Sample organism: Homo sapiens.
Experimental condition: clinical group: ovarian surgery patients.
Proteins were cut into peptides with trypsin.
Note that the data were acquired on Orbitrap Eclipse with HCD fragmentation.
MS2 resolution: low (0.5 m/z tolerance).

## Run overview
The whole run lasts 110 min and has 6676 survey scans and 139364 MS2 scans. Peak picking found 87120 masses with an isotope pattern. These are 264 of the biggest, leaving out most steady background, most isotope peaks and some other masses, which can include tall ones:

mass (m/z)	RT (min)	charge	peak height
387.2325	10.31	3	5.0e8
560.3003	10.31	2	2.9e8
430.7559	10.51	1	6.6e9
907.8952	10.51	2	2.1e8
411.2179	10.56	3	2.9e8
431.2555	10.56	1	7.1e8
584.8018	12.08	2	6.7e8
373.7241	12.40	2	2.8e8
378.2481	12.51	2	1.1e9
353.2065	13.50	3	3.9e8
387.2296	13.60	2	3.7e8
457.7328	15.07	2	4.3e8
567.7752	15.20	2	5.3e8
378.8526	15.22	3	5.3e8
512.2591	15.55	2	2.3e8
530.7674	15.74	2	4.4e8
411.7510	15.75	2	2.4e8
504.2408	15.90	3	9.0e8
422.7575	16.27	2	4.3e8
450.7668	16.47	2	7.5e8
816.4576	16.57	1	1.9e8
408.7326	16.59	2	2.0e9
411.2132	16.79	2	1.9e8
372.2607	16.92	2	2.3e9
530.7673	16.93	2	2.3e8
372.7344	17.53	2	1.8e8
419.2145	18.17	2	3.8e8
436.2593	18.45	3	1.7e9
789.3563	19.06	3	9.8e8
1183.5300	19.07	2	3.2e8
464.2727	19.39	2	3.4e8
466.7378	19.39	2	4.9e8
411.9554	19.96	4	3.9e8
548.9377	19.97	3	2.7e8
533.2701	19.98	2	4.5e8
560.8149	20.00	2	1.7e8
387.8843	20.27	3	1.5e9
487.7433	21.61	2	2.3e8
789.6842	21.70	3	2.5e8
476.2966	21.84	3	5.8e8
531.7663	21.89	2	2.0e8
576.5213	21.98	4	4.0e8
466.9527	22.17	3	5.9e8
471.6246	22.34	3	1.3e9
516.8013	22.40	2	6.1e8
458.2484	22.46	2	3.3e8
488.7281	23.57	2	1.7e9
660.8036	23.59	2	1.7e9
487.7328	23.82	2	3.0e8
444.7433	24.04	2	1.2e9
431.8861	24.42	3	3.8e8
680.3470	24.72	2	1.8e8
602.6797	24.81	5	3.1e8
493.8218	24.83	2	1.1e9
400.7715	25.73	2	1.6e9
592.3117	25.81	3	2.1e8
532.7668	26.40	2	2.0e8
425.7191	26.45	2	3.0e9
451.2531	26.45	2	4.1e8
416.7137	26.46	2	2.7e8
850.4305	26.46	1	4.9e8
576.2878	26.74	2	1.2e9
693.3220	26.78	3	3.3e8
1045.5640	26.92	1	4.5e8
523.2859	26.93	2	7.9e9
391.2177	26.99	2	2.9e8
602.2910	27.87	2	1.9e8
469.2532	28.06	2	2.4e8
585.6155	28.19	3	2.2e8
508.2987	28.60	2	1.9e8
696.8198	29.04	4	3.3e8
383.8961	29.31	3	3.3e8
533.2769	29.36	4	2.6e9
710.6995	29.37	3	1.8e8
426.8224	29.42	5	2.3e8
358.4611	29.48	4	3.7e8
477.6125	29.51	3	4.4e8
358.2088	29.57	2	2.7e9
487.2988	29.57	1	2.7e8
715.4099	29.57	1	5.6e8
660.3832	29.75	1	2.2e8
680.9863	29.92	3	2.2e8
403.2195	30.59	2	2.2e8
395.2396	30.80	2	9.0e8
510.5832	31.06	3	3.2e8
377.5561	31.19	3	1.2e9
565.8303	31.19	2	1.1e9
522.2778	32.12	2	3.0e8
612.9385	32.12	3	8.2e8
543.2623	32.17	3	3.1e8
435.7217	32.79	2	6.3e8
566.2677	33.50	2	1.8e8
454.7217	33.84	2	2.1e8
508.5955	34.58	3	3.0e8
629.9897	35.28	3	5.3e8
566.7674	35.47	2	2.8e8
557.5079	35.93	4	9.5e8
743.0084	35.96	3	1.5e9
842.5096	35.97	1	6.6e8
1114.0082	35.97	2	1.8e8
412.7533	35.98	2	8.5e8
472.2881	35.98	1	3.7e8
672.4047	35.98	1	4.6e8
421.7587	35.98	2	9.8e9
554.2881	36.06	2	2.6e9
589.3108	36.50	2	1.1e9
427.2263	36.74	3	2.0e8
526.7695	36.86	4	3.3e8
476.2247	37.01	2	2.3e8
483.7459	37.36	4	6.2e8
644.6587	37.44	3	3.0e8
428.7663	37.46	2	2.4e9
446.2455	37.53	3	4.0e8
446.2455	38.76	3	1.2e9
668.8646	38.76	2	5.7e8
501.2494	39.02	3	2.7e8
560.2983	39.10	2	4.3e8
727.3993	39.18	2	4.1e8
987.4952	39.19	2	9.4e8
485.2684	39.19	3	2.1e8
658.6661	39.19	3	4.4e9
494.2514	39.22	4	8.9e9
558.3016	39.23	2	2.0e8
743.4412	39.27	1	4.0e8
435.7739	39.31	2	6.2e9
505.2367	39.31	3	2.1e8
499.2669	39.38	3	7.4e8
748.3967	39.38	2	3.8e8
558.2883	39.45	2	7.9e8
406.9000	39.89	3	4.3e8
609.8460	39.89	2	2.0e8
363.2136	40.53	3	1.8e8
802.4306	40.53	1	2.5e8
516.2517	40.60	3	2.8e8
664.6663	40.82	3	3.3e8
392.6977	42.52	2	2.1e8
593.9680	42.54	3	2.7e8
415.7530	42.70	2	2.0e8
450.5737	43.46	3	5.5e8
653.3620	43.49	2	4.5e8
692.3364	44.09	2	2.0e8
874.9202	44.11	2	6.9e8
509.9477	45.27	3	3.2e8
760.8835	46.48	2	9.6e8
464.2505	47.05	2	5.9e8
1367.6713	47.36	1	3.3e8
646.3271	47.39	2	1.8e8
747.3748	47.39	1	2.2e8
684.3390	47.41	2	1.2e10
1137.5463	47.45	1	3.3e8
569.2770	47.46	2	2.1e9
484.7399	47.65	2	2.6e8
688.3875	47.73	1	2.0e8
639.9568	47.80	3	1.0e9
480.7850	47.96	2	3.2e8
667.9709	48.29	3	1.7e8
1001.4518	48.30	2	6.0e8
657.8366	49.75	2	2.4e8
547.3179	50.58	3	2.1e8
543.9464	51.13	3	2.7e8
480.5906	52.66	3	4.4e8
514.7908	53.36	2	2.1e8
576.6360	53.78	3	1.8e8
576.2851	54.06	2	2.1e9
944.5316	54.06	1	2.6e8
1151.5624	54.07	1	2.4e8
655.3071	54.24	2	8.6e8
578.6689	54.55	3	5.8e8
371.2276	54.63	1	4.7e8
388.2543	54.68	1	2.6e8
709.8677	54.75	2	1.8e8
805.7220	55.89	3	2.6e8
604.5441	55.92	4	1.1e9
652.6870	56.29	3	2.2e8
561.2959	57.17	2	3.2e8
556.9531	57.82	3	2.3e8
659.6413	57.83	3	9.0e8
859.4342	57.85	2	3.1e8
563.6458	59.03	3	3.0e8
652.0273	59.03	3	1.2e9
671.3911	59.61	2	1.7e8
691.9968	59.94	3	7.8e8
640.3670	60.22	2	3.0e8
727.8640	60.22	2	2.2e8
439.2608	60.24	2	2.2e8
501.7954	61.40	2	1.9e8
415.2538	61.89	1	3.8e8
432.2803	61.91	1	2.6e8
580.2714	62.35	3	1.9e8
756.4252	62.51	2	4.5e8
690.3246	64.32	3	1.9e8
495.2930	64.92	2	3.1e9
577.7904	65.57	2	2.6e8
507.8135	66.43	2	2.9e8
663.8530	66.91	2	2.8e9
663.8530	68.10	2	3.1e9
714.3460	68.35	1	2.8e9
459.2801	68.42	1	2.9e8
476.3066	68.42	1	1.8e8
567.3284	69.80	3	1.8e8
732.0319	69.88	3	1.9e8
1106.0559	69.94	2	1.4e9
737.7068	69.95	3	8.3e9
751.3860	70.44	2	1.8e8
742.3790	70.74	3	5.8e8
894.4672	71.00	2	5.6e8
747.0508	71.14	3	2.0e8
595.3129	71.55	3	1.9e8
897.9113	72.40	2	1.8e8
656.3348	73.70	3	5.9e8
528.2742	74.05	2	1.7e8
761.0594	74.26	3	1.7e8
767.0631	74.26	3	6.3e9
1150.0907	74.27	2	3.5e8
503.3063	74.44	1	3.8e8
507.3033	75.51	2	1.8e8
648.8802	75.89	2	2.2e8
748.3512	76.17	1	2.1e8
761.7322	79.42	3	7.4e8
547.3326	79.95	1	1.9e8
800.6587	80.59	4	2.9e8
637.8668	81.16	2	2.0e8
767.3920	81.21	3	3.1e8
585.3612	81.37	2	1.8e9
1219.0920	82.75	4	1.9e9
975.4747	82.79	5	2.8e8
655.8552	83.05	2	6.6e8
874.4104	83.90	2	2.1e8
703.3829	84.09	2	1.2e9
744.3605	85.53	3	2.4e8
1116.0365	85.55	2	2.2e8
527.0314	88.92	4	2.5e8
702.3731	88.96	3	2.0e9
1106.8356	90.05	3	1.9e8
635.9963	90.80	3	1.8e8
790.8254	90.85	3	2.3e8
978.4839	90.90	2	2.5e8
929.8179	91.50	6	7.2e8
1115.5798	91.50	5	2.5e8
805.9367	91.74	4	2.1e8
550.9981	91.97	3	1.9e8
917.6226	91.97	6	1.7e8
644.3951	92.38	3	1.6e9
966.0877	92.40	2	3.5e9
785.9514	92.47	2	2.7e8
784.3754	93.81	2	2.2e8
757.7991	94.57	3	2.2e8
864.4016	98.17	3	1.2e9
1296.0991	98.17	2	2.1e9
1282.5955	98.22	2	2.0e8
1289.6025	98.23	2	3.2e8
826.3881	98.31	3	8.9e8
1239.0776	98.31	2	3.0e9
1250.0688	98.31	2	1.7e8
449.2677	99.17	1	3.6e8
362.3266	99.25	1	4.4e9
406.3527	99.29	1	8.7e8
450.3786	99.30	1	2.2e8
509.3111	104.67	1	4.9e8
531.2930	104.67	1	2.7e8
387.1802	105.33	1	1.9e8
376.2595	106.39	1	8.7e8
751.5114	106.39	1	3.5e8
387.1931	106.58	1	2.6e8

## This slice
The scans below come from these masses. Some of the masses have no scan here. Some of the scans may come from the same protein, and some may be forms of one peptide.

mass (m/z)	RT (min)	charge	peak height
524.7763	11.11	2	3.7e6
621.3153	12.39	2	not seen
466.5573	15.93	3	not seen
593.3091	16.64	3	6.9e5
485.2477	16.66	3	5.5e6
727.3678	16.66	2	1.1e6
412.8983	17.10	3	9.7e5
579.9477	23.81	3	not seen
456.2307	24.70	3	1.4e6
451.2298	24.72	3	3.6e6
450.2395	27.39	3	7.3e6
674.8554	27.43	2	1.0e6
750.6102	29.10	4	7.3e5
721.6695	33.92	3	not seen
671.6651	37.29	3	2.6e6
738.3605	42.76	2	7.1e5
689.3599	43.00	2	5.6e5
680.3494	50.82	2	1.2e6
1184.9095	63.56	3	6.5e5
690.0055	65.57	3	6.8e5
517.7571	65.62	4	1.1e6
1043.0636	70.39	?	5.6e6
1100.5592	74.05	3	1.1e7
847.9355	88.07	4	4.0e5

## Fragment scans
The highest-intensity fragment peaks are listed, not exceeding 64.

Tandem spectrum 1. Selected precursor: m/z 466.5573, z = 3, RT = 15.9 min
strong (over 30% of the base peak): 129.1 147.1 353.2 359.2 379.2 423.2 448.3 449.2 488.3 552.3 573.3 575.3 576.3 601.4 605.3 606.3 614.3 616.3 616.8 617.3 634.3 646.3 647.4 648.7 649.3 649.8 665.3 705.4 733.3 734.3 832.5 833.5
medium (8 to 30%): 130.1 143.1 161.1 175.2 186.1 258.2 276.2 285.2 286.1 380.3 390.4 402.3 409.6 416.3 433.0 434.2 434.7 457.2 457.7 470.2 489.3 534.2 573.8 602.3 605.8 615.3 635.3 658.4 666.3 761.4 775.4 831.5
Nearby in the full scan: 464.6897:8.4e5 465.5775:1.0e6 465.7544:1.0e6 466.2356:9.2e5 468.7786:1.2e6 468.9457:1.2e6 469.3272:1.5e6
Peak assignments:
ion	m/z
y11^2	648.7
y5	665.3
b6	634.3
y4	552.3
y10^2	605.3
b7	733.3
y3	423.2
y1-H2O	129.1
b9^2	488.3
b7 iso1	734.3
y1	147.1
y5 iso1	666.3
b6 iso1	635.3
y2-H2O	258.2
a2	161.1
y11^3	433.0
y4-H2O	534.2
y8^2	470.2
y2	276.2
Top hit: TSDRSSVLEM(+15.99)EK (prob. 99%)
Source protein: Protein phosphatase 1 regulatory subunit 12B (PPP1R12B, O60237)

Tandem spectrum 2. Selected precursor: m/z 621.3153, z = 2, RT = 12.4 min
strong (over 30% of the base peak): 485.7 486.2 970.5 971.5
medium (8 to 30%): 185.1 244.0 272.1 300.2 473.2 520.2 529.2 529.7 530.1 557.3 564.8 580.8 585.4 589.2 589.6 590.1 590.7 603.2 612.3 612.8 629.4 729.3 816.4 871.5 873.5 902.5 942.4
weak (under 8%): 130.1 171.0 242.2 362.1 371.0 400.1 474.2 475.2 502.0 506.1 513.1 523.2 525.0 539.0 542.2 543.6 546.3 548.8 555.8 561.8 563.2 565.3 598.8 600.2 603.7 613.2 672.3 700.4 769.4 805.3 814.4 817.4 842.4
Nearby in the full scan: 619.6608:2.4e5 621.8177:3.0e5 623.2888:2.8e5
Peak assignments:
ion	m/z
y10	970.5
y10^2	485.7
y10 iso1	971.5
b2	185.1
b3	272.1
y11^2	529.2
p-H2O^2	612.3
y9	873.5
y7	729.3
y8	816.4
a3	244.0
y11-H2O^2	520.2
y12^2	564.8
y5	585.4
y6	672.3
y1-NH3	130.1
a7	542.2
a10	814.4
a9	700.4
y8 iso1	817.4
b10	842.4
b6	513.1
Top hit: (+42.01)-AASPGSGSANPRK (prob. 99%)
Source protein: CREB-regulated transcription coactivator 3 (CRTC3, Q6UUV7)

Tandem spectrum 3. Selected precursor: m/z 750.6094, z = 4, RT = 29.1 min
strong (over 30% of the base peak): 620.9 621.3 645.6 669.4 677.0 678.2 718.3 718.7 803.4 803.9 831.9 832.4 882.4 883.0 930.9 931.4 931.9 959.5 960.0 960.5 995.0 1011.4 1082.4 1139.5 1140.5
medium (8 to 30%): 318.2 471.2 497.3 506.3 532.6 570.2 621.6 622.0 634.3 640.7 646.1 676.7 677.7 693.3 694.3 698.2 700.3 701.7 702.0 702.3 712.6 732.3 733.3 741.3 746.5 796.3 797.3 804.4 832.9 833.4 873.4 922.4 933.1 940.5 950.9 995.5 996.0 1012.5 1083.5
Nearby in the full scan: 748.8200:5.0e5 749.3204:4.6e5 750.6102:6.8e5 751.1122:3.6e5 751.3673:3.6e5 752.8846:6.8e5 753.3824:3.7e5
Peak assignments:
ion	m/z
y21^2	959.5
y17^2 or b18^2	803.4
y20^2	931.4
b13	1139.5
b15^2	669.4
b11	1011.4
y20^3	621.3
y19^2	882.4
y22^2	995.0
b13 iso1	1140.5
b12	1082.4
b11 iso1	1012.5
b13^2 or y6-NH3	570.2
b16^2 or y15^2	698.2
y3	318.2
y7	700.3
b11^2	506.3
y8	797.3
b8	796.3
b10	940.5
b12 iso1	1083.5
y10^2 or b10^2	471.2
b5	497.3
Top hit: GERGPP(+15.99)GESGAAGPTGPIGSRGPSGPP(+15.99)GPDGNK (prob. 30%)
Source protein: Collagen alpha-2(I) chain (COL1A2, P08123), if the peptide is right

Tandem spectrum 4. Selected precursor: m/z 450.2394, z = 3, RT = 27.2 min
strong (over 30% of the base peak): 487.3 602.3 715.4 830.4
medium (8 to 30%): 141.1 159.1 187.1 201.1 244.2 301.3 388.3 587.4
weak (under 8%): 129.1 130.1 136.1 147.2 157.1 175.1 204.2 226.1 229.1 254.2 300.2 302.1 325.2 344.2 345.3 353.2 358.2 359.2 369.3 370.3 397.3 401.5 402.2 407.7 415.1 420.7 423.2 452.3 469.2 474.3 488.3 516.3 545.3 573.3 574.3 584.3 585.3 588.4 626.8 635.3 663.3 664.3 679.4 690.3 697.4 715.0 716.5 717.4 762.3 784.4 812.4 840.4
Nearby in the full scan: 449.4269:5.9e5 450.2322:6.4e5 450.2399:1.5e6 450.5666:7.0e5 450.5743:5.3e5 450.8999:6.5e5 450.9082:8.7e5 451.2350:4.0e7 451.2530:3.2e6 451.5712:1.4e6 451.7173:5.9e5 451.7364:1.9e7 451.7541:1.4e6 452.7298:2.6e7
Peak assignments:
ion	m/z
y2-NH3	187.1
y3	301.3
b8^2	474.3
Y immonium	136.1
y1	147.2
y4	402.2
b3	369.3
b4	516.3
b7	784.4
Top hit: VRIM(+15.99)GPNYTPGK (prob. 90%)
Source protein: Elongation factor 2 (EEF2, P13639)

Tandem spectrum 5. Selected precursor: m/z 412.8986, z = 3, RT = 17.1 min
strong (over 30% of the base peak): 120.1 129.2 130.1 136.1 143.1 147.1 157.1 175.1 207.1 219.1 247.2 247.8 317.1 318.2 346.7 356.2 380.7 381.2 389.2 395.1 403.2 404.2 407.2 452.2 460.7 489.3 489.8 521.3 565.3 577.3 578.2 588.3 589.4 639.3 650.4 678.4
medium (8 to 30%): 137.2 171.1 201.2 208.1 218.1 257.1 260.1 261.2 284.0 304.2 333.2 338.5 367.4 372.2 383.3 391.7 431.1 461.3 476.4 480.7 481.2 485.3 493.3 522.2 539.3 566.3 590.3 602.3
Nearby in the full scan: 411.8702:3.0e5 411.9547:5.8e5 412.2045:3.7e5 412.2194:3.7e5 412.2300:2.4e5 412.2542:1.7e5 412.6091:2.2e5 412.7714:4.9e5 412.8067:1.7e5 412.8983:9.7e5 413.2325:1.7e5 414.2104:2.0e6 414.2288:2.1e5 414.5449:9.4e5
Peak assignments:
ion	m/z
y1	147.1
b7^2	346.7
b5	521.3
b10^2	489.3
y3	317.1
p-H2O^3	407.2
b9^2	460.7
a2	143.1
b8^2	403.2
a5	493.3
b5 iso1	522.2
b5^2	261.2
b2	171.1
y2	260.1
y6	602.3
Top hit: GIRGHNGLDGLK (prob. 99%)
Source protein: Collagen alpha-2(I) chain (COL1A2, P08123)

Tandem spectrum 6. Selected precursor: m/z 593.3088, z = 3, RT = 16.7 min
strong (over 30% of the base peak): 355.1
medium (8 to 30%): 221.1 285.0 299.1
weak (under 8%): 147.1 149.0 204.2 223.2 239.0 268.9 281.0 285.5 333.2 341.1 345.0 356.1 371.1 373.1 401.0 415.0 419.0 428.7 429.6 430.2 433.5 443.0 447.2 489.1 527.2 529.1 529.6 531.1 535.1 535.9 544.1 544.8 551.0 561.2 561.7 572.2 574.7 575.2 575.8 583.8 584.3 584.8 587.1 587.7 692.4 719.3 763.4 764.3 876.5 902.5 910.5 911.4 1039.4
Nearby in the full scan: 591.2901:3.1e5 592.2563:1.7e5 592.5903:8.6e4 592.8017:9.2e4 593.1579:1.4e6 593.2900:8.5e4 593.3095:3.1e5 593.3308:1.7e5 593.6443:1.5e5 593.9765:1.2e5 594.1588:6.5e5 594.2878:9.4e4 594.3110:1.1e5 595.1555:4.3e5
Peak assignments:
ion	m/z
y10^3	355.1
b5^2	285.0
b3	299.1
b3-H2O	281.0
y7	763.4
y7 iso1	764.3
Top hit: ANIRNM(+15.99)SVIAHVDHGK (prob. 99%)
Source protein: Elongation factor 2 (EEF2, P13639)

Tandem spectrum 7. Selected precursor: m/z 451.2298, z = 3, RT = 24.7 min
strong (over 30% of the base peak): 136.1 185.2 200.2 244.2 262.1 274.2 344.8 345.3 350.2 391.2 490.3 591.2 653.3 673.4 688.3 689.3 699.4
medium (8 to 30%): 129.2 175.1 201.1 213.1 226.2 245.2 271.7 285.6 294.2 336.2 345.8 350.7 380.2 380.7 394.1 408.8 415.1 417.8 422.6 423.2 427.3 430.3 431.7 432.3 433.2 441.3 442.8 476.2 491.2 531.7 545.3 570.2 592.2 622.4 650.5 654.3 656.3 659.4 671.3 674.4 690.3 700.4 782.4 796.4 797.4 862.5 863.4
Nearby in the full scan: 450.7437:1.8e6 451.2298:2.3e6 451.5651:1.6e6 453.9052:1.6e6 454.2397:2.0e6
Peak assignments:
ion	m/z
y4	490.3
Y immonium	136.1
y3	391.2
b5^2	350.2
b5	699.4
y2	262.1
y5	653.3
b5 iso1	700.4
b6	862.5
b6^2	431.7
y4 iso1	491.2
y5 iso1	654.3
y1	175.1
b4	570.2
b2	294.2
y6	782.4
b4^2	285.6
b6 iso1	863.4
Top hit: HRIYEYVESR (prob. 99%)
Source protein: U4/U6 small nuclear ribonucleoprotein Prp31 (PRPF31, Q8WWY3)

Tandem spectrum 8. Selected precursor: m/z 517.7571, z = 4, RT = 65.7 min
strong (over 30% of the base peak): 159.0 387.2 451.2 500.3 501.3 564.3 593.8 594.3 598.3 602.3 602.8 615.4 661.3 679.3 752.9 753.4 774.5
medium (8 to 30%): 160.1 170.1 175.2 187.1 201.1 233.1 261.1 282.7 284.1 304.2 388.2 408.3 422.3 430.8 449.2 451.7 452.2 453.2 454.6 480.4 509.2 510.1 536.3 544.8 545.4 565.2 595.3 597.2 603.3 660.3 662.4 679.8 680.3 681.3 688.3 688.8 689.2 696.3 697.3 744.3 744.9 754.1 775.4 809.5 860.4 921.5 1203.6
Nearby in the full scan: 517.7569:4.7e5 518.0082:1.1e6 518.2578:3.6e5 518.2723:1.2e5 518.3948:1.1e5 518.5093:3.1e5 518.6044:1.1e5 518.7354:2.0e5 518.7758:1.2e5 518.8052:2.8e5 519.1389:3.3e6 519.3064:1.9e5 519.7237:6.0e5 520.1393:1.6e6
Peak assignments:
ion	m/z
W immonium	159.0
b10^2	602.3
y3	451.2
y4	564.3
y5	679.3
y10^2	661.3
b12^2	752.9
y2	304.2
b8^2	480.4
y4 iso1	565.2
y1	175.2
b9^2	544.8
b7^2	430.8
b13^2	809.5
y4^2	282.7
b7	860.4
b2	284.1
b10	1203.6
Top hit: WPIRHGIVEDWDLM(+15.99)ER (prob. 99%)
Source protein: Actin-related protein 3 (ACTR3, P61158)

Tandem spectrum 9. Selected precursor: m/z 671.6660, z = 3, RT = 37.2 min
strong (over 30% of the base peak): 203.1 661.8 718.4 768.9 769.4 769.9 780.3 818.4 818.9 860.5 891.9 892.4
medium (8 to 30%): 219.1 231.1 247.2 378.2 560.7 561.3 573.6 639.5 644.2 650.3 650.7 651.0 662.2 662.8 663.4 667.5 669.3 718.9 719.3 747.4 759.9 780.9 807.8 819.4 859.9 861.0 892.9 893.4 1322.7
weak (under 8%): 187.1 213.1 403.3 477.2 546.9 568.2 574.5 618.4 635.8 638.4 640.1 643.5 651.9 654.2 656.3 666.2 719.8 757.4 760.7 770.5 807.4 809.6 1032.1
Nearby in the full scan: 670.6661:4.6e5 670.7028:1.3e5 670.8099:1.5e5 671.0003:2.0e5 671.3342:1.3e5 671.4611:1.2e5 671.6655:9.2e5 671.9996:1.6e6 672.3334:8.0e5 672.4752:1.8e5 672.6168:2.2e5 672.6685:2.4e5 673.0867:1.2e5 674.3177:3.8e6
Peak assignments:
ion	m/z
y14^2	768.9
y15^2	818.9
y13^2	718.4
y16^2	892.4
a2	203.1
y12^2	661.8
b3	378.2
b2	231.1
y10^2	560.7
y14-H2O^2	759.9
y12	1322.7
y15-H2O^2	809.6
b2-H2O	213.1
y11^2	618.4
b4	477.2
Top hit: TEM(+15.99)VTISDASQRTEISTK (prob. 90%)
Source protein: Band 4.1-like protein 2 (EPB41L2, O43491)

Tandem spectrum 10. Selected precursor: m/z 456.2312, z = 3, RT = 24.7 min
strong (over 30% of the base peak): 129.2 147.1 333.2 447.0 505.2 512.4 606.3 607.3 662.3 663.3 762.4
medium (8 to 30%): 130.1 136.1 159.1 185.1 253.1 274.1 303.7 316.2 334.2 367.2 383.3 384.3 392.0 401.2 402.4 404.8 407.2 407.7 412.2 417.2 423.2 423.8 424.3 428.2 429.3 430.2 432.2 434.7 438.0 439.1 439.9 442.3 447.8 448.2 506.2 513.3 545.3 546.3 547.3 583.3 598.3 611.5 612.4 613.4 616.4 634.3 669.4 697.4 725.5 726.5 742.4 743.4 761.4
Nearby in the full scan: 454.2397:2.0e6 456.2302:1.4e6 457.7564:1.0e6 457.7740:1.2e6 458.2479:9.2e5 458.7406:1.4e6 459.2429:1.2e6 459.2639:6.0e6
Peak assignments:
ion	m/z
y5	606.3
b6	662.3
y2	333.2
y4	505.2
b6 iso1	663.3
y1-H2O	129.2
y5 iso1	607.3
y1	147.1
y7	762.4
W immonium	159.1
b3	417.2
b7	761.4
y3	448.2
y4 iso1	506.2
b2-NH3 or y4^2	253.1
y2-NH3	316.2
Top hit: IRM(+15.99)TSGVTGDWK (prob. 99%)
Source protein: NADH-ubiquinone oxidoreductase 75 kDa subunit, mitochondrial (NDUFS1, P28331)

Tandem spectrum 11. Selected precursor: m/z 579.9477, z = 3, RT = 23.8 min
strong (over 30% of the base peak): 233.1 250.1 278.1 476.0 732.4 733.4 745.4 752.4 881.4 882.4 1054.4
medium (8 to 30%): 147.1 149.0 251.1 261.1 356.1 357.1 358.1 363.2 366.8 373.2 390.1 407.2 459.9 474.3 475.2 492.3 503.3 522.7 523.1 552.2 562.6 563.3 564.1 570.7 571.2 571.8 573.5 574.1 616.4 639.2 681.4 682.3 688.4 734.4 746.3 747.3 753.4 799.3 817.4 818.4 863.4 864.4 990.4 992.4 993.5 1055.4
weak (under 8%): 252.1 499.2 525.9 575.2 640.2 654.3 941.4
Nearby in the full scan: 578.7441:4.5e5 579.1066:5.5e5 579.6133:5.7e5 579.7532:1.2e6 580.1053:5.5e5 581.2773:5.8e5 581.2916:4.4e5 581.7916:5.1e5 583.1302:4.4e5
Peak assignments:
ion	m/z
y7	732.4
b13^2	752.4
b6	745.4
y7 iso1	733.4
y9	992.4
y7^2	366.8
b4 or b8^2	503.3
b6 iso1	746.3
b5	616.4
y9 iso1	993.5
y1	147.1
b6^2	373.2
b9^2 or y10-H2O^2	552.2
Top hit: RM(+15.99)QALEPYPANESSK picked at isotope +1 (prob. 98%)
Source protein: mRNA cap guanine-N(7) methyltransferase (RNMT, O43148)

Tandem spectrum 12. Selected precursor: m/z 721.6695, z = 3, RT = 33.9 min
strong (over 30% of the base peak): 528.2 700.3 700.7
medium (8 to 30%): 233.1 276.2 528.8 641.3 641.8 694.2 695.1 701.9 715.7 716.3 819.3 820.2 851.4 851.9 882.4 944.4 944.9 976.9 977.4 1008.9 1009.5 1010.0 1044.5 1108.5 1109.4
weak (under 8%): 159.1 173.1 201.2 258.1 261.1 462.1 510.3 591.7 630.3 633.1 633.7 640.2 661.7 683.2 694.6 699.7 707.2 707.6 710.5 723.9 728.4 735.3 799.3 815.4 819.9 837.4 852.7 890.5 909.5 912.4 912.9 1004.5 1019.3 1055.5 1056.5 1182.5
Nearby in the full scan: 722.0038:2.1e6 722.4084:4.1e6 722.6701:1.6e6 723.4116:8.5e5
Peak assignments:
ion	m/z
y8^2	528.2
b9	1108.5
b16^2	1008.9
b14^2	851.4
b15^2	944.4
b7	882.4
b5	694.2
y10^2	641.3
p-H2O^3	715.7
b9 iso1	1109.4
y2	276.2
y2-H2O	258.1
y3	462.1
y8	1055.5
W immonium	159.1
y8 iso1	1056.5
Top hit: RNFM(+15.99)ESTPEPRPNEWEK (prob. 90%)
Source protein: Band 4.1-like protein 2 (EPB41L2, O43491)

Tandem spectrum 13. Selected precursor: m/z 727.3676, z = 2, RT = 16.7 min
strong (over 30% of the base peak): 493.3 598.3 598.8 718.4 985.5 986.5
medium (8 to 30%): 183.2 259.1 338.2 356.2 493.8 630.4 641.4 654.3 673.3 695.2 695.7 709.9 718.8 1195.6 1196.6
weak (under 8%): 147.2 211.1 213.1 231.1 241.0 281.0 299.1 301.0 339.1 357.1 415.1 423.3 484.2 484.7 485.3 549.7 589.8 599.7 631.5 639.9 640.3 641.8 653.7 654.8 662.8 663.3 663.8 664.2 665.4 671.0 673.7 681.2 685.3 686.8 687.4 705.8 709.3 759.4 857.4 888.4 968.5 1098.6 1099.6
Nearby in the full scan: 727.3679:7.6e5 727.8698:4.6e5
Peak assignments:
ion	m/z
y8	985.5
y10^2	598.3
y8^2	493.3
y8 iso1	986.5
p-H2O^2	718.4
y10	1195.6
b3-H2O	338.2
b3	356.2
b2	259.1
y10 iso1	1196.6
y5	630.4
b6	695.2
y6	759.4
a2	231.1
y9	1098.6
y7	888.4
y11^2	662.8
b2-H2O	241.0
y8-NH3	968.5
y5 iso1	631.5
y1	147.2
y9 iso1	1099.6
b3 iso1	357.1
Top hit: EEPLPEEQRQAK (prob. 99%)
Source protein: Band 4.1-like protein 2 (EPB41L2, O43491)

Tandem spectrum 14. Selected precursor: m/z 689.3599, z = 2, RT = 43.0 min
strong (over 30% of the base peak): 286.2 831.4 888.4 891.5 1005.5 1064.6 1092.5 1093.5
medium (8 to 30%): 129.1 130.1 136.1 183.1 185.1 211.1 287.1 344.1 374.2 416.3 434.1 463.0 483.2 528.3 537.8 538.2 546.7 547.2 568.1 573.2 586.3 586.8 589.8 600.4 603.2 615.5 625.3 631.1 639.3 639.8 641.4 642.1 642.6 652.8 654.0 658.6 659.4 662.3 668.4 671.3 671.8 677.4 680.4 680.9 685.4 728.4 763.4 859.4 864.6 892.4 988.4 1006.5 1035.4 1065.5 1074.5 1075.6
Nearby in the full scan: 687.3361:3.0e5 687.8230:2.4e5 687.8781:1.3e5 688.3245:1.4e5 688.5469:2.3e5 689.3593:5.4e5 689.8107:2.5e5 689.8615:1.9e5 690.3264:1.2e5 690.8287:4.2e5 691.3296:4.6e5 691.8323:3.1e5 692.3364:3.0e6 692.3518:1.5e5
Peak assignments:
ion	m/z
b10	1092.5
y3	286.2
a10	1064.6
b8	891.5
b9	1005.5
b10-H2O	1074.5
b6	641.4
b7	728.4
b4	483.2
Y immonium	136.1
b9 iso1	1006.5
b8 iso1	892.4
a1	129.1
p-H2O^2	680.4
b9-NH3	988.4
Top hit: RQVVSASYNSPIG (prob. 99%)
Source protein: Isoform 2 of PDZ and LIM domain protein 3 (PDLIM3, Q53GG5-2) (or a close relative)

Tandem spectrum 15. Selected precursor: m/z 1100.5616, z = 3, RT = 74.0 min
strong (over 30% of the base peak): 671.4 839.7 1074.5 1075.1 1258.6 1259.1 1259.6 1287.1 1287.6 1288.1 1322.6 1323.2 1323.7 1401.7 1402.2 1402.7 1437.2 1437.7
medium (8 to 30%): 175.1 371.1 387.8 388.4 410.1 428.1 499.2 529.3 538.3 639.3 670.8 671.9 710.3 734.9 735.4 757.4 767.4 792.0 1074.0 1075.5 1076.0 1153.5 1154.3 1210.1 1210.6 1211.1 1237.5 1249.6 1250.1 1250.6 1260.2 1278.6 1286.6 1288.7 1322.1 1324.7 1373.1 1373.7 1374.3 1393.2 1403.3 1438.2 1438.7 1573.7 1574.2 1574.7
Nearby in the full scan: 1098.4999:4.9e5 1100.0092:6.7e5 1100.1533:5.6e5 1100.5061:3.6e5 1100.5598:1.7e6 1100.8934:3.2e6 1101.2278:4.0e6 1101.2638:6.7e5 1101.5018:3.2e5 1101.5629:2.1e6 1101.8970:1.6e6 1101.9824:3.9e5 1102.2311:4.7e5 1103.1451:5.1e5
Peak assignments:
ion	m/z
y27^2	1287.1
y26^2	1258.6
y22^2	1074.5
y28^2	1322.6
y30^2	1401.7
y31^2	1437.2
y25^2	1210.1
y13^2	670.8
y29^2	1373.1
y12-NH3	1210.6
y7^2	387.8
b8-H2O	639.3
b9-H2O	710.3
y34^2	1573.7
y1	175.1
b6	499.2
b5	428.1
y10^2	529.3
y7-NH3 or a10	757.4
y15^2	734.9
b7-H2O	538.3
b5-H2O	410.1
b10-H2O	767.4
Top hit: GPSGEAGTAGPP(+15.99)GTP(+15.99)GPQGLLGAP(+15.99)GILGLP(+15.99)GSRGER (prob. 35%)
Source protein: Collagen alpha-2(I) chain (COL1A2, P08123), if the peptide is right

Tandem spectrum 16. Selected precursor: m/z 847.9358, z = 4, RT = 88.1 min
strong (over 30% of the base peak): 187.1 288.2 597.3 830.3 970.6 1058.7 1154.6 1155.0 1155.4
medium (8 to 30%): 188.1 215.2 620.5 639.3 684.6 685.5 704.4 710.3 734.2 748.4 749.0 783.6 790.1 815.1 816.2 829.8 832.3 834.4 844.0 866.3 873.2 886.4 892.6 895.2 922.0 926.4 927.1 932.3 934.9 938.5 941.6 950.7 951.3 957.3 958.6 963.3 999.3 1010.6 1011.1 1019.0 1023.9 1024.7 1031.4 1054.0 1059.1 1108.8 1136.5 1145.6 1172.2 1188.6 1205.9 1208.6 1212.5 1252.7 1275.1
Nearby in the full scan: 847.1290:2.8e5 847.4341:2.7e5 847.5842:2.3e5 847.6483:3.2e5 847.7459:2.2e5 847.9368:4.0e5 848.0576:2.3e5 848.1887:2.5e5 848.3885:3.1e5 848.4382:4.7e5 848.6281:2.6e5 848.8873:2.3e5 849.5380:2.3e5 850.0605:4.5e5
Peak assignments:
ion	m/z
a2	187.1
y5	597.3
y2	288.2
y20^2	1155.0
y29^3	1058.7
b2	215.2
y9	1024.7
y16^2	958.6
y11	1252.7
y6	710.3
Top hit: TLSGFSSTSVLPHTGYIYHSDIVQSLPPDLR picked at isotope +1 (prob. 40%)
Source protein: U4/U6 small nuclear ribonucleoprotein Prp31 (PRPF31, Q8WWY3), if the peptide is right

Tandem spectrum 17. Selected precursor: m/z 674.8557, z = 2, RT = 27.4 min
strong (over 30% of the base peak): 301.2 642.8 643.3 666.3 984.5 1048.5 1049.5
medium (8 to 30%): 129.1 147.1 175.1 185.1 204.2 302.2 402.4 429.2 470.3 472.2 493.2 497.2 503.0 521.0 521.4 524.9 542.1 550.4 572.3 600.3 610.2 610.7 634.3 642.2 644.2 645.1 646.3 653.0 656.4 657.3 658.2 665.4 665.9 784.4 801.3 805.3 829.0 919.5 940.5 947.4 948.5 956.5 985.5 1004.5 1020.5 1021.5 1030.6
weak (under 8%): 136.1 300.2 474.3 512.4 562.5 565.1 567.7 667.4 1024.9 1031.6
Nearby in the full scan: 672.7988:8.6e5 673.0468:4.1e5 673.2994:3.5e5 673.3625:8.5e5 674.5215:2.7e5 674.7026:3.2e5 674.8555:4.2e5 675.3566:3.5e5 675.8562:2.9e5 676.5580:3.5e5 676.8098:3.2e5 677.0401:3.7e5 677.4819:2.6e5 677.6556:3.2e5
Same neutral mass as scan 4, in a different charge state and at about the same time. Shared peaks include that scan's b7, b8^2, y1, y3 and y4.
Peak assignments:
ion	m/z
y3	301.2
b9	1048.5
b9 iso1	1049.5
p-H2O^2	666.3
b8	947.4
y1-H2O	129.1
y1	147.1
y4	402.4
y2	204.2
b9^2	524.9
b7	784.4
a8	919.5
b9-H2O	1030.6
b8 iso1	948.5
b8^2	474.3
Y immonium	136.1
Top hit: VRIM(+15.99)GPNYTPGK (prob. 90%)
Source protein: Elongation factor 2 (EEF2, P13639)

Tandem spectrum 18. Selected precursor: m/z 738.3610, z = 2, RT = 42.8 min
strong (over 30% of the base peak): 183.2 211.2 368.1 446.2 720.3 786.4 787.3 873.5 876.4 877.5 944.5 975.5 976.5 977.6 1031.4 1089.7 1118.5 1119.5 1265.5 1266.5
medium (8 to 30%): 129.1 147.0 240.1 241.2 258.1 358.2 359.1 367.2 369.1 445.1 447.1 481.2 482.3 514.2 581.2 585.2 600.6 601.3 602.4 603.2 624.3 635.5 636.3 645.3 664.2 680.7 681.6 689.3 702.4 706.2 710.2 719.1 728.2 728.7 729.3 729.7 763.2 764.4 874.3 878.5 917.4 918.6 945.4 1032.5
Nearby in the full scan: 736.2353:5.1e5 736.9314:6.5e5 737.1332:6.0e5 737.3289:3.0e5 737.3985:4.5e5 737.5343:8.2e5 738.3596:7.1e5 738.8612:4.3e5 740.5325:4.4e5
Peak assignments:
ion	m/z
y12	1265.5
y7	786.4
y11	1118.5
b2	211.2
y10	1031.4
a2	183.2
y9	944.5
y12 iso1	1266.5
y11 iso1	1119.5
y8	873.5
y4	446.2
b6-H2O	585.2
b3	358.2
b5-H2O	514.2
y8 iso1	874.3
y9 iso1	945.4
y10 iso1	1032.5
b4	445.1
y6	689.3
Top hit: PLFSSASPQDSSPR (prob. 99%)
Source protein: Nuclear factor 1 B-type (NFIB, O00712)

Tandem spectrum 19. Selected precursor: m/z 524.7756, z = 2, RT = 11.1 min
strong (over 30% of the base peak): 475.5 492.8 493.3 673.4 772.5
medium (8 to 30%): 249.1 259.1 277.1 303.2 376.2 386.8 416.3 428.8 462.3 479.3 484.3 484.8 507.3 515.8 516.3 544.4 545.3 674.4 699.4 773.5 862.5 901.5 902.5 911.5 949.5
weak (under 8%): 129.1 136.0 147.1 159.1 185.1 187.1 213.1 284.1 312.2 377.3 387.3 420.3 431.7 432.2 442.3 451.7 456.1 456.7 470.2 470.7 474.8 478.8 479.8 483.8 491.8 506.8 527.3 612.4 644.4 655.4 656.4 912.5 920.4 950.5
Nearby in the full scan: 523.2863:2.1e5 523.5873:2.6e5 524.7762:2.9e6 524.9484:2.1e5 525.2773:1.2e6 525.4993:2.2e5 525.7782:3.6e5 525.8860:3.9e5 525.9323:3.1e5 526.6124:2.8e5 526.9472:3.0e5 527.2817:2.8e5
Peak assignments:
ion	m/z
y6	772.5
y5	673.4
y6 iso1	773.5
y4	544.4
y5 iso1	674.4
b3	376.2
b2	277.1
a2	249.1
y7	901.5
b7	902.5
y6^2	386.8
p-H2O^2	515.8
y3	416.3
y2	303.2
b2-H2O	259.1
y4-NH3	527.3
y1	147.1
y5-NH3	656.4
b3 iso1	377.3
y1-H2O	129.1
y5-H2O	655.4
Top hit: M(+15.99)EVEQLRK (prob. 99%)
Source protein: Guanine nucleotide-binding protein G(I)/G(S)/G(O) subunit gamma-11 (GNG11, P61952)

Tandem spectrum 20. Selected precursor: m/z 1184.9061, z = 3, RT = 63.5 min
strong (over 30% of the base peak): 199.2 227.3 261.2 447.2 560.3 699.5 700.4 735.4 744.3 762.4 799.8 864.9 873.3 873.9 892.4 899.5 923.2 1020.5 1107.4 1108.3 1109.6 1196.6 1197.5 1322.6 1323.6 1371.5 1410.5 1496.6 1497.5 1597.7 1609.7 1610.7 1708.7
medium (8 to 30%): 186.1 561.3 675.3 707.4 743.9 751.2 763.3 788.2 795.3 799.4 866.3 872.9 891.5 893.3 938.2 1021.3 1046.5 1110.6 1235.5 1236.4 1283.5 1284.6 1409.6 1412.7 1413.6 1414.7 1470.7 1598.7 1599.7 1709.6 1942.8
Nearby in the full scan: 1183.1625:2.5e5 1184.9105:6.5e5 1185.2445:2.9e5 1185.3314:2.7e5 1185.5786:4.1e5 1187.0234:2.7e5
Peak assignments:
ion	m/z
y6	560.3
y15	1496.6
b11	1109.6
b17^2	873.3
y11	1107.4
y16	1609.7
y5	447.2
y15 iso1	1497.5
y16 iso1	1610.7
b7	699.5
y8	762.4
y3	261.2
y17	1708.7
y11 iso1	1108.3
y13	1322.6
b2	227.3
b16	1597.7
b15^2	735.4
b12	1196.6
a2	199.2
y13 iso1	1323.6
b12 iso1	1197.5
y10	1020.5
y14 iso1	1410.5
y17 iso1	1709.6
y14	1409.6
y6 iso1	561.3
b16^2	799.4
b16 iso1	1598.7
y2-H2O	186.1
b11 iso1	1110.6
y7	675.3
y8 iso1	763.3
y9	891.5
b19	1942.8
b14^2	707.4
b13	1283.5
b14	1412.7
y12	1235.5
Top hit: LIAASSRPNQASSEGQFVVLSSSQSEESDLGEGGK picked at isotope +1 (prob. 55%); alternatively LIAASSRPN(+0.98)QASSEGQFVVLSSSQSEESDLGEGGK (prob. 15%); alternatively LIAASSRPNQ(+0.98)ASSEGQFVVLSSSQSEESDLGEGGK (prob. 5%)
Source protein: DCC-interacting protein 13-alpha (APPL1, Q9UKG1), if the peptide is right

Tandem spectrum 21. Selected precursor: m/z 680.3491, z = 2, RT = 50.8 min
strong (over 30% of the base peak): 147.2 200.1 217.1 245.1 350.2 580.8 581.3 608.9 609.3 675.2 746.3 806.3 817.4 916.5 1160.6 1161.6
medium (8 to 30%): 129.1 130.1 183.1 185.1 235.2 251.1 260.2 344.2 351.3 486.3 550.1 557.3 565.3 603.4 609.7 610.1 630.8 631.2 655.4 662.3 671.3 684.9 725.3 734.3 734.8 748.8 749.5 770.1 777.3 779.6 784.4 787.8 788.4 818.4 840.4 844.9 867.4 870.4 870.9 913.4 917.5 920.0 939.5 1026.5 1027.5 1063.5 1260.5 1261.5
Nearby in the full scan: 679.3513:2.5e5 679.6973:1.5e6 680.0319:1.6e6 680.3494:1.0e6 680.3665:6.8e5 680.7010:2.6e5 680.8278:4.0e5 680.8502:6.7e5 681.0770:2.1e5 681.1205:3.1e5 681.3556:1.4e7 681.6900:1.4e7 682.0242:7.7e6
Peak assignments:
ion	m/z
y11	1160.6
y8	817.4
y11 iso1	1161.6
y9	916.5
y11^2	580.8
y2-NH3	245.1
b2	200.1
y7	746.3
y1	147.2
y6	675.2
y9 iso1	917.5
y1-H2O	129.1
y8 iso1	818.4
b2-NH3	183.1
p-H2O^2	671.3
b9	870.4
y10	1063.5
Top hit: AQPFVAAANIDDK (prob. 99%)
Source protein: Isoform 2 of PDZ and LIM domain protein 3 (PDLIM3, Q53GG5-2) (or a close relative)

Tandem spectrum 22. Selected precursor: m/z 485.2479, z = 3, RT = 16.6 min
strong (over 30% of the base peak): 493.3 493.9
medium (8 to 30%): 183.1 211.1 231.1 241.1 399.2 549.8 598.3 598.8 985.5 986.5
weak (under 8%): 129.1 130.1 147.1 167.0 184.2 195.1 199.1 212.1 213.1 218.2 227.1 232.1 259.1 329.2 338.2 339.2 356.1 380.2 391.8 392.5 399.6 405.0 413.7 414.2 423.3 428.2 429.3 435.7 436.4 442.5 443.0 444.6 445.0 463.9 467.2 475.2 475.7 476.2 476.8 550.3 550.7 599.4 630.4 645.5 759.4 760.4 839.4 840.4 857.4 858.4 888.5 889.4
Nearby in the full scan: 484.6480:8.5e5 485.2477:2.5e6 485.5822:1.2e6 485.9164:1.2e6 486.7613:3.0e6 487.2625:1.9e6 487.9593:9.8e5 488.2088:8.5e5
The same neutral mass as scan 13, at another charge and at about the same time. Recurring here: scan 13's b3, y1, y5, y6, y7, y8, y8^2 and y10^2.
Peak assignments:
ion	m/z
y8^2	493.3
y8	985.5
y10^2	598.3
a2	231.1
y8 iso1	986.5
y10^3	399.2
y9^2	549.8
b2-H2O	241.1
b3-H2O	338.2
y6	759.4
y7	888.5
y1-H2O	129.1
b2	259.1
y1	147.1
y5	630.4
b8^2	476.8
y7 iso1	889.4
y6^2	380.2
y2	218.2
y6 iso1	760.4
b3	356.1
Top hit: EEPLPEEQRQAK (prob. 99%)
Source protein: Band 4.1-like protein 2 (EPB41L2, O43491)

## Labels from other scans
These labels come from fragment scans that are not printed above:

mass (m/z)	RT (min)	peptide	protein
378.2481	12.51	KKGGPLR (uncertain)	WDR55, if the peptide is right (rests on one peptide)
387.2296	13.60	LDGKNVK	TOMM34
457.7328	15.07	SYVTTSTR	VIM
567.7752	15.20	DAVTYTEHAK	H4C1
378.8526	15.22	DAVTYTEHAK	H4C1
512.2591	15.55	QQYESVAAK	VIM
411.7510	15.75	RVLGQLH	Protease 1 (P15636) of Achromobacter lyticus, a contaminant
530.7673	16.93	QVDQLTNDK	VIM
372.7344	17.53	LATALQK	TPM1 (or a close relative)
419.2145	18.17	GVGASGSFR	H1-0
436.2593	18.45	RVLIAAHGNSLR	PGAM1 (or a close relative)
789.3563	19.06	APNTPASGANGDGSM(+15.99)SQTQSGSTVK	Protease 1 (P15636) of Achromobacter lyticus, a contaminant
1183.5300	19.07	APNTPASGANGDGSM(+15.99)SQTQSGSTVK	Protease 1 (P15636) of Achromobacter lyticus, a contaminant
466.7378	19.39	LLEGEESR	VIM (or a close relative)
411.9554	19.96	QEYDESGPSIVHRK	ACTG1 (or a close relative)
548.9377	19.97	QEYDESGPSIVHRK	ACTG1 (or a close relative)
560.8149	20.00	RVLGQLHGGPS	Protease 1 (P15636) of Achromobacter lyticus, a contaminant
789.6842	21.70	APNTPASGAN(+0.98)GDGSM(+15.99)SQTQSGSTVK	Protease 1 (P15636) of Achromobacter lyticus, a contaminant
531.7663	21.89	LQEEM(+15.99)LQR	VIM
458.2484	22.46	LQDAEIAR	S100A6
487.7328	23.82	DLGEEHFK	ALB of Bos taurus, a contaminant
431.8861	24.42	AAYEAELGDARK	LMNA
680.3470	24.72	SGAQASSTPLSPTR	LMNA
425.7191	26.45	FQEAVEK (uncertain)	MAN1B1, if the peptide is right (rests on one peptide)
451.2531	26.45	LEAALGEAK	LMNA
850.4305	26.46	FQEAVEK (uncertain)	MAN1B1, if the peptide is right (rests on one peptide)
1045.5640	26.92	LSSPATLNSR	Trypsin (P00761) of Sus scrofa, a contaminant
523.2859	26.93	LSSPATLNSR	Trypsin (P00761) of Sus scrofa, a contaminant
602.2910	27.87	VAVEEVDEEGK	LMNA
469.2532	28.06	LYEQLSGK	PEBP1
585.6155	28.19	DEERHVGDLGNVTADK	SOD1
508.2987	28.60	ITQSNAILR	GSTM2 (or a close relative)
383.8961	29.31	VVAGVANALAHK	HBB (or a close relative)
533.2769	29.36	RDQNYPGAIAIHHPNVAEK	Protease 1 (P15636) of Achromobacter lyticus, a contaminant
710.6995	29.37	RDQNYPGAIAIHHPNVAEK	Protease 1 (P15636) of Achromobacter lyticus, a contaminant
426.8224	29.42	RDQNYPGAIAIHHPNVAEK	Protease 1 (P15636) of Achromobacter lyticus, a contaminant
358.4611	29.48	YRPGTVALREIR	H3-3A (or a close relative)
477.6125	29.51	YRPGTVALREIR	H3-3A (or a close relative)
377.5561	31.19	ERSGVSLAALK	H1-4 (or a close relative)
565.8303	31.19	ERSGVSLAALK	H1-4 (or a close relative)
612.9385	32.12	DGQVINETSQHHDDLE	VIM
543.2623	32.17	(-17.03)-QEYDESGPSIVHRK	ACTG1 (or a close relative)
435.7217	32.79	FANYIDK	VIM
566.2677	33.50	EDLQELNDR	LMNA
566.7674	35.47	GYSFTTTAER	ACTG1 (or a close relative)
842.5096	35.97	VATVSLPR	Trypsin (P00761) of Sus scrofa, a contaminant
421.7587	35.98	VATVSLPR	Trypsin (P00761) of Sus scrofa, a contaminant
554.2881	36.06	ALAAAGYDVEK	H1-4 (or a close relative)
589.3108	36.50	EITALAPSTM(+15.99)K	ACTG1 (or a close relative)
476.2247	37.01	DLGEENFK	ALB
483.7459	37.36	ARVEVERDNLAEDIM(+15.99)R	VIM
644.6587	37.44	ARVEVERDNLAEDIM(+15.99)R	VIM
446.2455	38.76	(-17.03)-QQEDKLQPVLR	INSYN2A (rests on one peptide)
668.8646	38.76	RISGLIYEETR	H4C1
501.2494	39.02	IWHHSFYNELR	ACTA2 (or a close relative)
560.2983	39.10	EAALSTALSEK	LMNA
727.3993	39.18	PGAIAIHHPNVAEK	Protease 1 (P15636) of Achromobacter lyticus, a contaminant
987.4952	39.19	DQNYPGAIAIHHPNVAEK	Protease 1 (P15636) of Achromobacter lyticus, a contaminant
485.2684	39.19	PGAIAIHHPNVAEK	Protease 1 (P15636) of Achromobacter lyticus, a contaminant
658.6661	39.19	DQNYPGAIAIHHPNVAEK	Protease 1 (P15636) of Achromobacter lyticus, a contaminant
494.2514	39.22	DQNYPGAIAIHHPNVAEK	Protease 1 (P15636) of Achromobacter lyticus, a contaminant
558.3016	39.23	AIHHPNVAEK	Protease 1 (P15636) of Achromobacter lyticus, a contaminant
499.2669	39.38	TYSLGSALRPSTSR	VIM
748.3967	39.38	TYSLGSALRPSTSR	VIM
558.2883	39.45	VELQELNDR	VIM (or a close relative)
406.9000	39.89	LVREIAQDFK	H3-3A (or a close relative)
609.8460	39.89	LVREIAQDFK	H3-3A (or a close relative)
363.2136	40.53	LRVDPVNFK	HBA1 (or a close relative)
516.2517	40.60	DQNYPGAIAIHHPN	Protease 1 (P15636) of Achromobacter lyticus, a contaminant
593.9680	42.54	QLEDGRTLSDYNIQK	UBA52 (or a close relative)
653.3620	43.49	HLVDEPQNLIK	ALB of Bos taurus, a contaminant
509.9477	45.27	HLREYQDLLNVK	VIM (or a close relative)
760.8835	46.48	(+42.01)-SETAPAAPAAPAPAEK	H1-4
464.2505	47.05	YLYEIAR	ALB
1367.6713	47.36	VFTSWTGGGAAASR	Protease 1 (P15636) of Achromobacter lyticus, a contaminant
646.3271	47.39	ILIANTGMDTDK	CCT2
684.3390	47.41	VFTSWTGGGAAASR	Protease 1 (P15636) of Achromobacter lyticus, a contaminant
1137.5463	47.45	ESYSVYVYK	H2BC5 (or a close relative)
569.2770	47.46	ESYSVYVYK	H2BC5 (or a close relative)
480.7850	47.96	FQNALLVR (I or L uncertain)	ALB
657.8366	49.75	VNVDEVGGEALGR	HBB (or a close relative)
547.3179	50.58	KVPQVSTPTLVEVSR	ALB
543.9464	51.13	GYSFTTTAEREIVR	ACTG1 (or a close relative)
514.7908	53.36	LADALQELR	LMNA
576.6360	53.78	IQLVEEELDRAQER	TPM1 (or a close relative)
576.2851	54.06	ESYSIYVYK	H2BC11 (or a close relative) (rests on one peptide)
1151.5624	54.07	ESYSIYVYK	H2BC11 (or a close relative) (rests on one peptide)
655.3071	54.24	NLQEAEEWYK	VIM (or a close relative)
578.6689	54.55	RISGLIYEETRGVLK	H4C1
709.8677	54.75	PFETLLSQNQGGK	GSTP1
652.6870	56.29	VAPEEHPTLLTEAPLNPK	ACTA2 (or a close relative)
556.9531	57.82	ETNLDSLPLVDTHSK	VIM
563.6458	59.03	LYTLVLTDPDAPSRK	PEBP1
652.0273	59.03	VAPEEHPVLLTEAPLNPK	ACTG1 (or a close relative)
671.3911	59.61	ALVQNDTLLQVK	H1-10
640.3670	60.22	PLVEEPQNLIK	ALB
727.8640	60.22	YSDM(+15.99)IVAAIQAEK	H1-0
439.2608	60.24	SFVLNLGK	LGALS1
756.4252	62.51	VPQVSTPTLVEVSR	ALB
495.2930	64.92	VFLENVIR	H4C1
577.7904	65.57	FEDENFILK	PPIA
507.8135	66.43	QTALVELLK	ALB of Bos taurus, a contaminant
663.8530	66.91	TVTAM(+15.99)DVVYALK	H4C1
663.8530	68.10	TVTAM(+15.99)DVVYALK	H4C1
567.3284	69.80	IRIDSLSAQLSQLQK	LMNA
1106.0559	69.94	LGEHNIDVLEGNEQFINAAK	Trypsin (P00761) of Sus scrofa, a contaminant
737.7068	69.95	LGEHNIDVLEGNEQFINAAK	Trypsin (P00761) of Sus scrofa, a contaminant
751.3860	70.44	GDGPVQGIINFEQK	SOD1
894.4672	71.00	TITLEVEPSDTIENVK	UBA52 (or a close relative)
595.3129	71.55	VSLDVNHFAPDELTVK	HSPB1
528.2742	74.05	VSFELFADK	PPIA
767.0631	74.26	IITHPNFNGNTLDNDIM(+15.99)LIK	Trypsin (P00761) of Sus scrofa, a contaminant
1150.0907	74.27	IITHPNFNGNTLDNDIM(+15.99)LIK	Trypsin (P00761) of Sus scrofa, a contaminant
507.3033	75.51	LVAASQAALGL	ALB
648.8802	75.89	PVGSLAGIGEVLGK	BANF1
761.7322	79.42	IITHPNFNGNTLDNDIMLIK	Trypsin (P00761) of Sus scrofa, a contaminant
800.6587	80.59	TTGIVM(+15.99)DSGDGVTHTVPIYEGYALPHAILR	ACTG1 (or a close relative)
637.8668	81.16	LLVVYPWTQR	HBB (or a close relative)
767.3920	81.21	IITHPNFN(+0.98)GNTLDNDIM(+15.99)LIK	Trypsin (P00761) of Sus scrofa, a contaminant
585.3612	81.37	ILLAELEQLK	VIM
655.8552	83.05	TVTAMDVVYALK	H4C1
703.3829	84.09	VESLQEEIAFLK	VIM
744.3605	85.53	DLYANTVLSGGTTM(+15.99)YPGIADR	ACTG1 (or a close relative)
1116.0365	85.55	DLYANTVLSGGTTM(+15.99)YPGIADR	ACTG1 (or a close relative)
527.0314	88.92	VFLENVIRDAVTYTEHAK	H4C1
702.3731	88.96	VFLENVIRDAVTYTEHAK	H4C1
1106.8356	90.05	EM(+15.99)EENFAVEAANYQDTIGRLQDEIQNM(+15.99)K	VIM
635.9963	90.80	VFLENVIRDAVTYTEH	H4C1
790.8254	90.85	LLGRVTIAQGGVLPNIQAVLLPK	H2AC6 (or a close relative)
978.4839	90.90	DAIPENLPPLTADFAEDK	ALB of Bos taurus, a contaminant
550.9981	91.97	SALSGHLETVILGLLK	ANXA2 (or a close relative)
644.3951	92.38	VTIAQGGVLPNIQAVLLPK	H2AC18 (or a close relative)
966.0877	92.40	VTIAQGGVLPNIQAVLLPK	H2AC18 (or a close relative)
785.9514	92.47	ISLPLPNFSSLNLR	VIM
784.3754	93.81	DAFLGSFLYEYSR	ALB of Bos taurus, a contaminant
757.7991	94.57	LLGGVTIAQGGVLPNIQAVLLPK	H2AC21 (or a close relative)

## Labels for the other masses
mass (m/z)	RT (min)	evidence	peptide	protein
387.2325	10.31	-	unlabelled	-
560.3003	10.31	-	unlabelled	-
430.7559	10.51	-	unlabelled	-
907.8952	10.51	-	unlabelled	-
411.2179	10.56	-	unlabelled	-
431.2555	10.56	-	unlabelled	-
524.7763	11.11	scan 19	M(+15.99)EVEQLRK	GNG11
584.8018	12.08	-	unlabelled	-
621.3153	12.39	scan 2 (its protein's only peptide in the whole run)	(+42.01)-AASPGSGSANPRK	CRTC3 (rests on one peptide)
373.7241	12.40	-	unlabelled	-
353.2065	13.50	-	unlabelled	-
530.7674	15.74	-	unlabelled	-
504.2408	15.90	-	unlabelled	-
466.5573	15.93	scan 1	TSDRSSVLEM(+15.99)EK	PPP1R12B
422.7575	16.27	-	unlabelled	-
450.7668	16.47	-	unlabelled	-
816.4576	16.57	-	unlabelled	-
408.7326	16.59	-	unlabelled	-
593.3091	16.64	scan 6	ANIRNM(+15.99)SVIAHVDHGK	EEF2
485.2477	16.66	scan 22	EEPLPEEQRQAK	EPB41L2
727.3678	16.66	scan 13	EEPLPEEQRQAK	EPB41L2
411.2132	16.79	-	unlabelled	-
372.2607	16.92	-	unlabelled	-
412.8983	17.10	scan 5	GIRGHNGLDGLK	COL1A2
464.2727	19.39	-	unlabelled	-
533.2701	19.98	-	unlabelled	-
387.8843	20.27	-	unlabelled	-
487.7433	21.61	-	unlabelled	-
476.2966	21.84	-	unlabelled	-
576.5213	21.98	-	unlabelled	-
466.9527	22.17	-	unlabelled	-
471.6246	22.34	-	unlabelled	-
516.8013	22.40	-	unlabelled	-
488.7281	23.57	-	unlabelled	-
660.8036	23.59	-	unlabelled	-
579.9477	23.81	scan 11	RM(+15.99)QALEPYPANESSK picked at isotope +1	RNMT
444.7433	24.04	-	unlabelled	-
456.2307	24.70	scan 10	IRM(+15.99)TSGVTGDWK	NDUFS1
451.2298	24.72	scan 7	HRIYEYVESR	PRPF31
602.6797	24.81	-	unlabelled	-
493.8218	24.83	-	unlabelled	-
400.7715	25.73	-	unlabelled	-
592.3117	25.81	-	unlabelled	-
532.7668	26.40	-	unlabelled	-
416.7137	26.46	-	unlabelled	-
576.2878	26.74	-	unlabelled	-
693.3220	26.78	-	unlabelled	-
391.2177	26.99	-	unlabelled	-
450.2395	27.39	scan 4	VRIM(+15.99)GPNYTPGK	EEF2
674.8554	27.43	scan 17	VRIM(+15.99)GPNYTPGK	EEF2
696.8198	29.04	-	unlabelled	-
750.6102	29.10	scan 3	GERGPP(+15.99)GESGAAGPTGPIGSRGPSGPP(+15.99)GPDGNK (only a guess)	COL1A2, if the peptide is right
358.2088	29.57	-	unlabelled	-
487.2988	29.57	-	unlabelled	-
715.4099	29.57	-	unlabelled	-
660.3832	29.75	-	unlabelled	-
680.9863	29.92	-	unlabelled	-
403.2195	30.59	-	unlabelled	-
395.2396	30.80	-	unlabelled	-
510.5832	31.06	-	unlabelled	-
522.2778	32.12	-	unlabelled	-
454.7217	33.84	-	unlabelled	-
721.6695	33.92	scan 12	RNFM(+15.99)ESTPEPRPNEWEK	EPB41L2
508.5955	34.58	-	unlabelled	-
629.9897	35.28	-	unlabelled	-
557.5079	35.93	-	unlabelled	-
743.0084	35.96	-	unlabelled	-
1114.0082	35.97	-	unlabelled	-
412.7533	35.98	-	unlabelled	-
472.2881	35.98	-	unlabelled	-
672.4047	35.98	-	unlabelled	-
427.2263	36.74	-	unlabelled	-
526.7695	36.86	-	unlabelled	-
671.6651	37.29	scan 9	TEM(+15.99)VTISDASQRTEISTK	EPB41L2
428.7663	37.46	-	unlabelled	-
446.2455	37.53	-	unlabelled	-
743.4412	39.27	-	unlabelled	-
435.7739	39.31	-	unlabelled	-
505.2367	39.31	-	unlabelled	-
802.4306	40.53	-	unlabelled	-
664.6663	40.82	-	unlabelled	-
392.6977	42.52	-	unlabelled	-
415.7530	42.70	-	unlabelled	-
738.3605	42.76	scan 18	PLFSSASPQDSSPR	NFIB
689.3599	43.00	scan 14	RQVVSASYNSPIG	PDLIM3 (or a close relative)
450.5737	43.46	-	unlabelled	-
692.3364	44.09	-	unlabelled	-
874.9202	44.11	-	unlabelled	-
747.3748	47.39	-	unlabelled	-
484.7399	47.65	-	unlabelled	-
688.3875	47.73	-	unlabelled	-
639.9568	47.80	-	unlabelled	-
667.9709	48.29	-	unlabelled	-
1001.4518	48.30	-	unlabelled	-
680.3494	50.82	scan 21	AQPFVAAANIDDK	PDLIM3 (or a close relative)
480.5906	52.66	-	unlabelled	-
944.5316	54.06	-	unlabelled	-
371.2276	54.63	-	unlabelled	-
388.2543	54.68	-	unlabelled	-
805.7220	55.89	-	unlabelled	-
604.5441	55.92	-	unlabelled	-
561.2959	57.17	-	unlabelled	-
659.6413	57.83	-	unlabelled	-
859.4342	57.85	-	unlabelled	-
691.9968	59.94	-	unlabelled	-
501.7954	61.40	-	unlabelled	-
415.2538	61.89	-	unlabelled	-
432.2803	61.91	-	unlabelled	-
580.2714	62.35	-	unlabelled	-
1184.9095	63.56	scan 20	LIAASSRPNQASSEGQFVVLSSSQSEESDLGEGGK picked at isotope +1 (uncertain)	APPL1, if the peptide is right
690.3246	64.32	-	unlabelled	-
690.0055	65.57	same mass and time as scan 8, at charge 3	WPIRHGIVEDWDLM(+15.99)ER	ACTR3
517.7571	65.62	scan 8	WPIRHGIVEDWDLM(+15.99)ER	ACTR3
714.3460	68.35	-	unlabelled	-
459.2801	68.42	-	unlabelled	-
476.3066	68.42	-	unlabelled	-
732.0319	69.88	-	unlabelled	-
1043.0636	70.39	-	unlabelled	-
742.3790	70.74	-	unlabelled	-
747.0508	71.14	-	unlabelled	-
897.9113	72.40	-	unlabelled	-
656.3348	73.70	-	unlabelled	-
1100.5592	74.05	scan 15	GPSGEAGTAGPP(+15.99)GTP(+15.99)GPQGLLGAP(+15.99)GILGLP(+15.99)GSRGER (only a guess)	COL1A2, if the peptide is right
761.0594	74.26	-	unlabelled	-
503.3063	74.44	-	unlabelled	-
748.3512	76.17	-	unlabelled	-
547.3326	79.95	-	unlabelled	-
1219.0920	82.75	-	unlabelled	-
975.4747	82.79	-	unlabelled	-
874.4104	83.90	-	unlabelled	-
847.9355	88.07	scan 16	TLSGFSSTSVLPHTGYIYHSDIVQSLPPDLR picked at isotope +1 (only a guess)	PRPF31, if the peptide is right
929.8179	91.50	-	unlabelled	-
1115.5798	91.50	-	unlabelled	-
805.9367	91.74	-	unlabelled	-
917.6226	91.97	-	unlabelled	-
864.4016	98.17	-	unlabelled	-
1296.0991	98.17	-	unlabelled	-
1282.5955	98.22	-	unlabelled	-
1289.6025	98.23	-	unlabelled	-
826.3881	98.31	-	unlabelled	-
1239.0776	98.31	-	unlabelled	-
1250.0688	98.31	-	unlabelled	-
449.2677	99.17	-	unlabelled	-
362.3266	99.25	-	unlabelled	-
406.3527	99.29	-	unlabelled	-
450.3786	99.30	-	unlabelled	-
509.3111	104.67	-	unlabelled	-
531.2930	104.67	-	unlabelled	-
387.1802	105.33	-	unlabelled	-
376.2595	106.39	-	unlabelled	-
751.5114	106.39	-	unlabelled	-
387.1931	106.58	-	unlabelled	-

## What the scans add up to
- Scans 4, 6 and 17: 2 peptides of Elongation factor 2 (EEF2, P13639). These scans cover residues 17-32 and 427-438 of its 858 residues.
- Scans 9, 12, 13 and 22: 3 peptides of Band 4.1-like protein 2 (EPB41L2, O43491). These scans cover residues 115-126, 653-669 and 875-892 of its 1005 residues.
- Scans 14 and 21: 2 peptides of Isoform 2 of PDZ and LIM domain protein 3 (PDLIM3, Q53GG5-2). These scans cover residues 123-148 of its 316 residues. Each could also come from a close relative.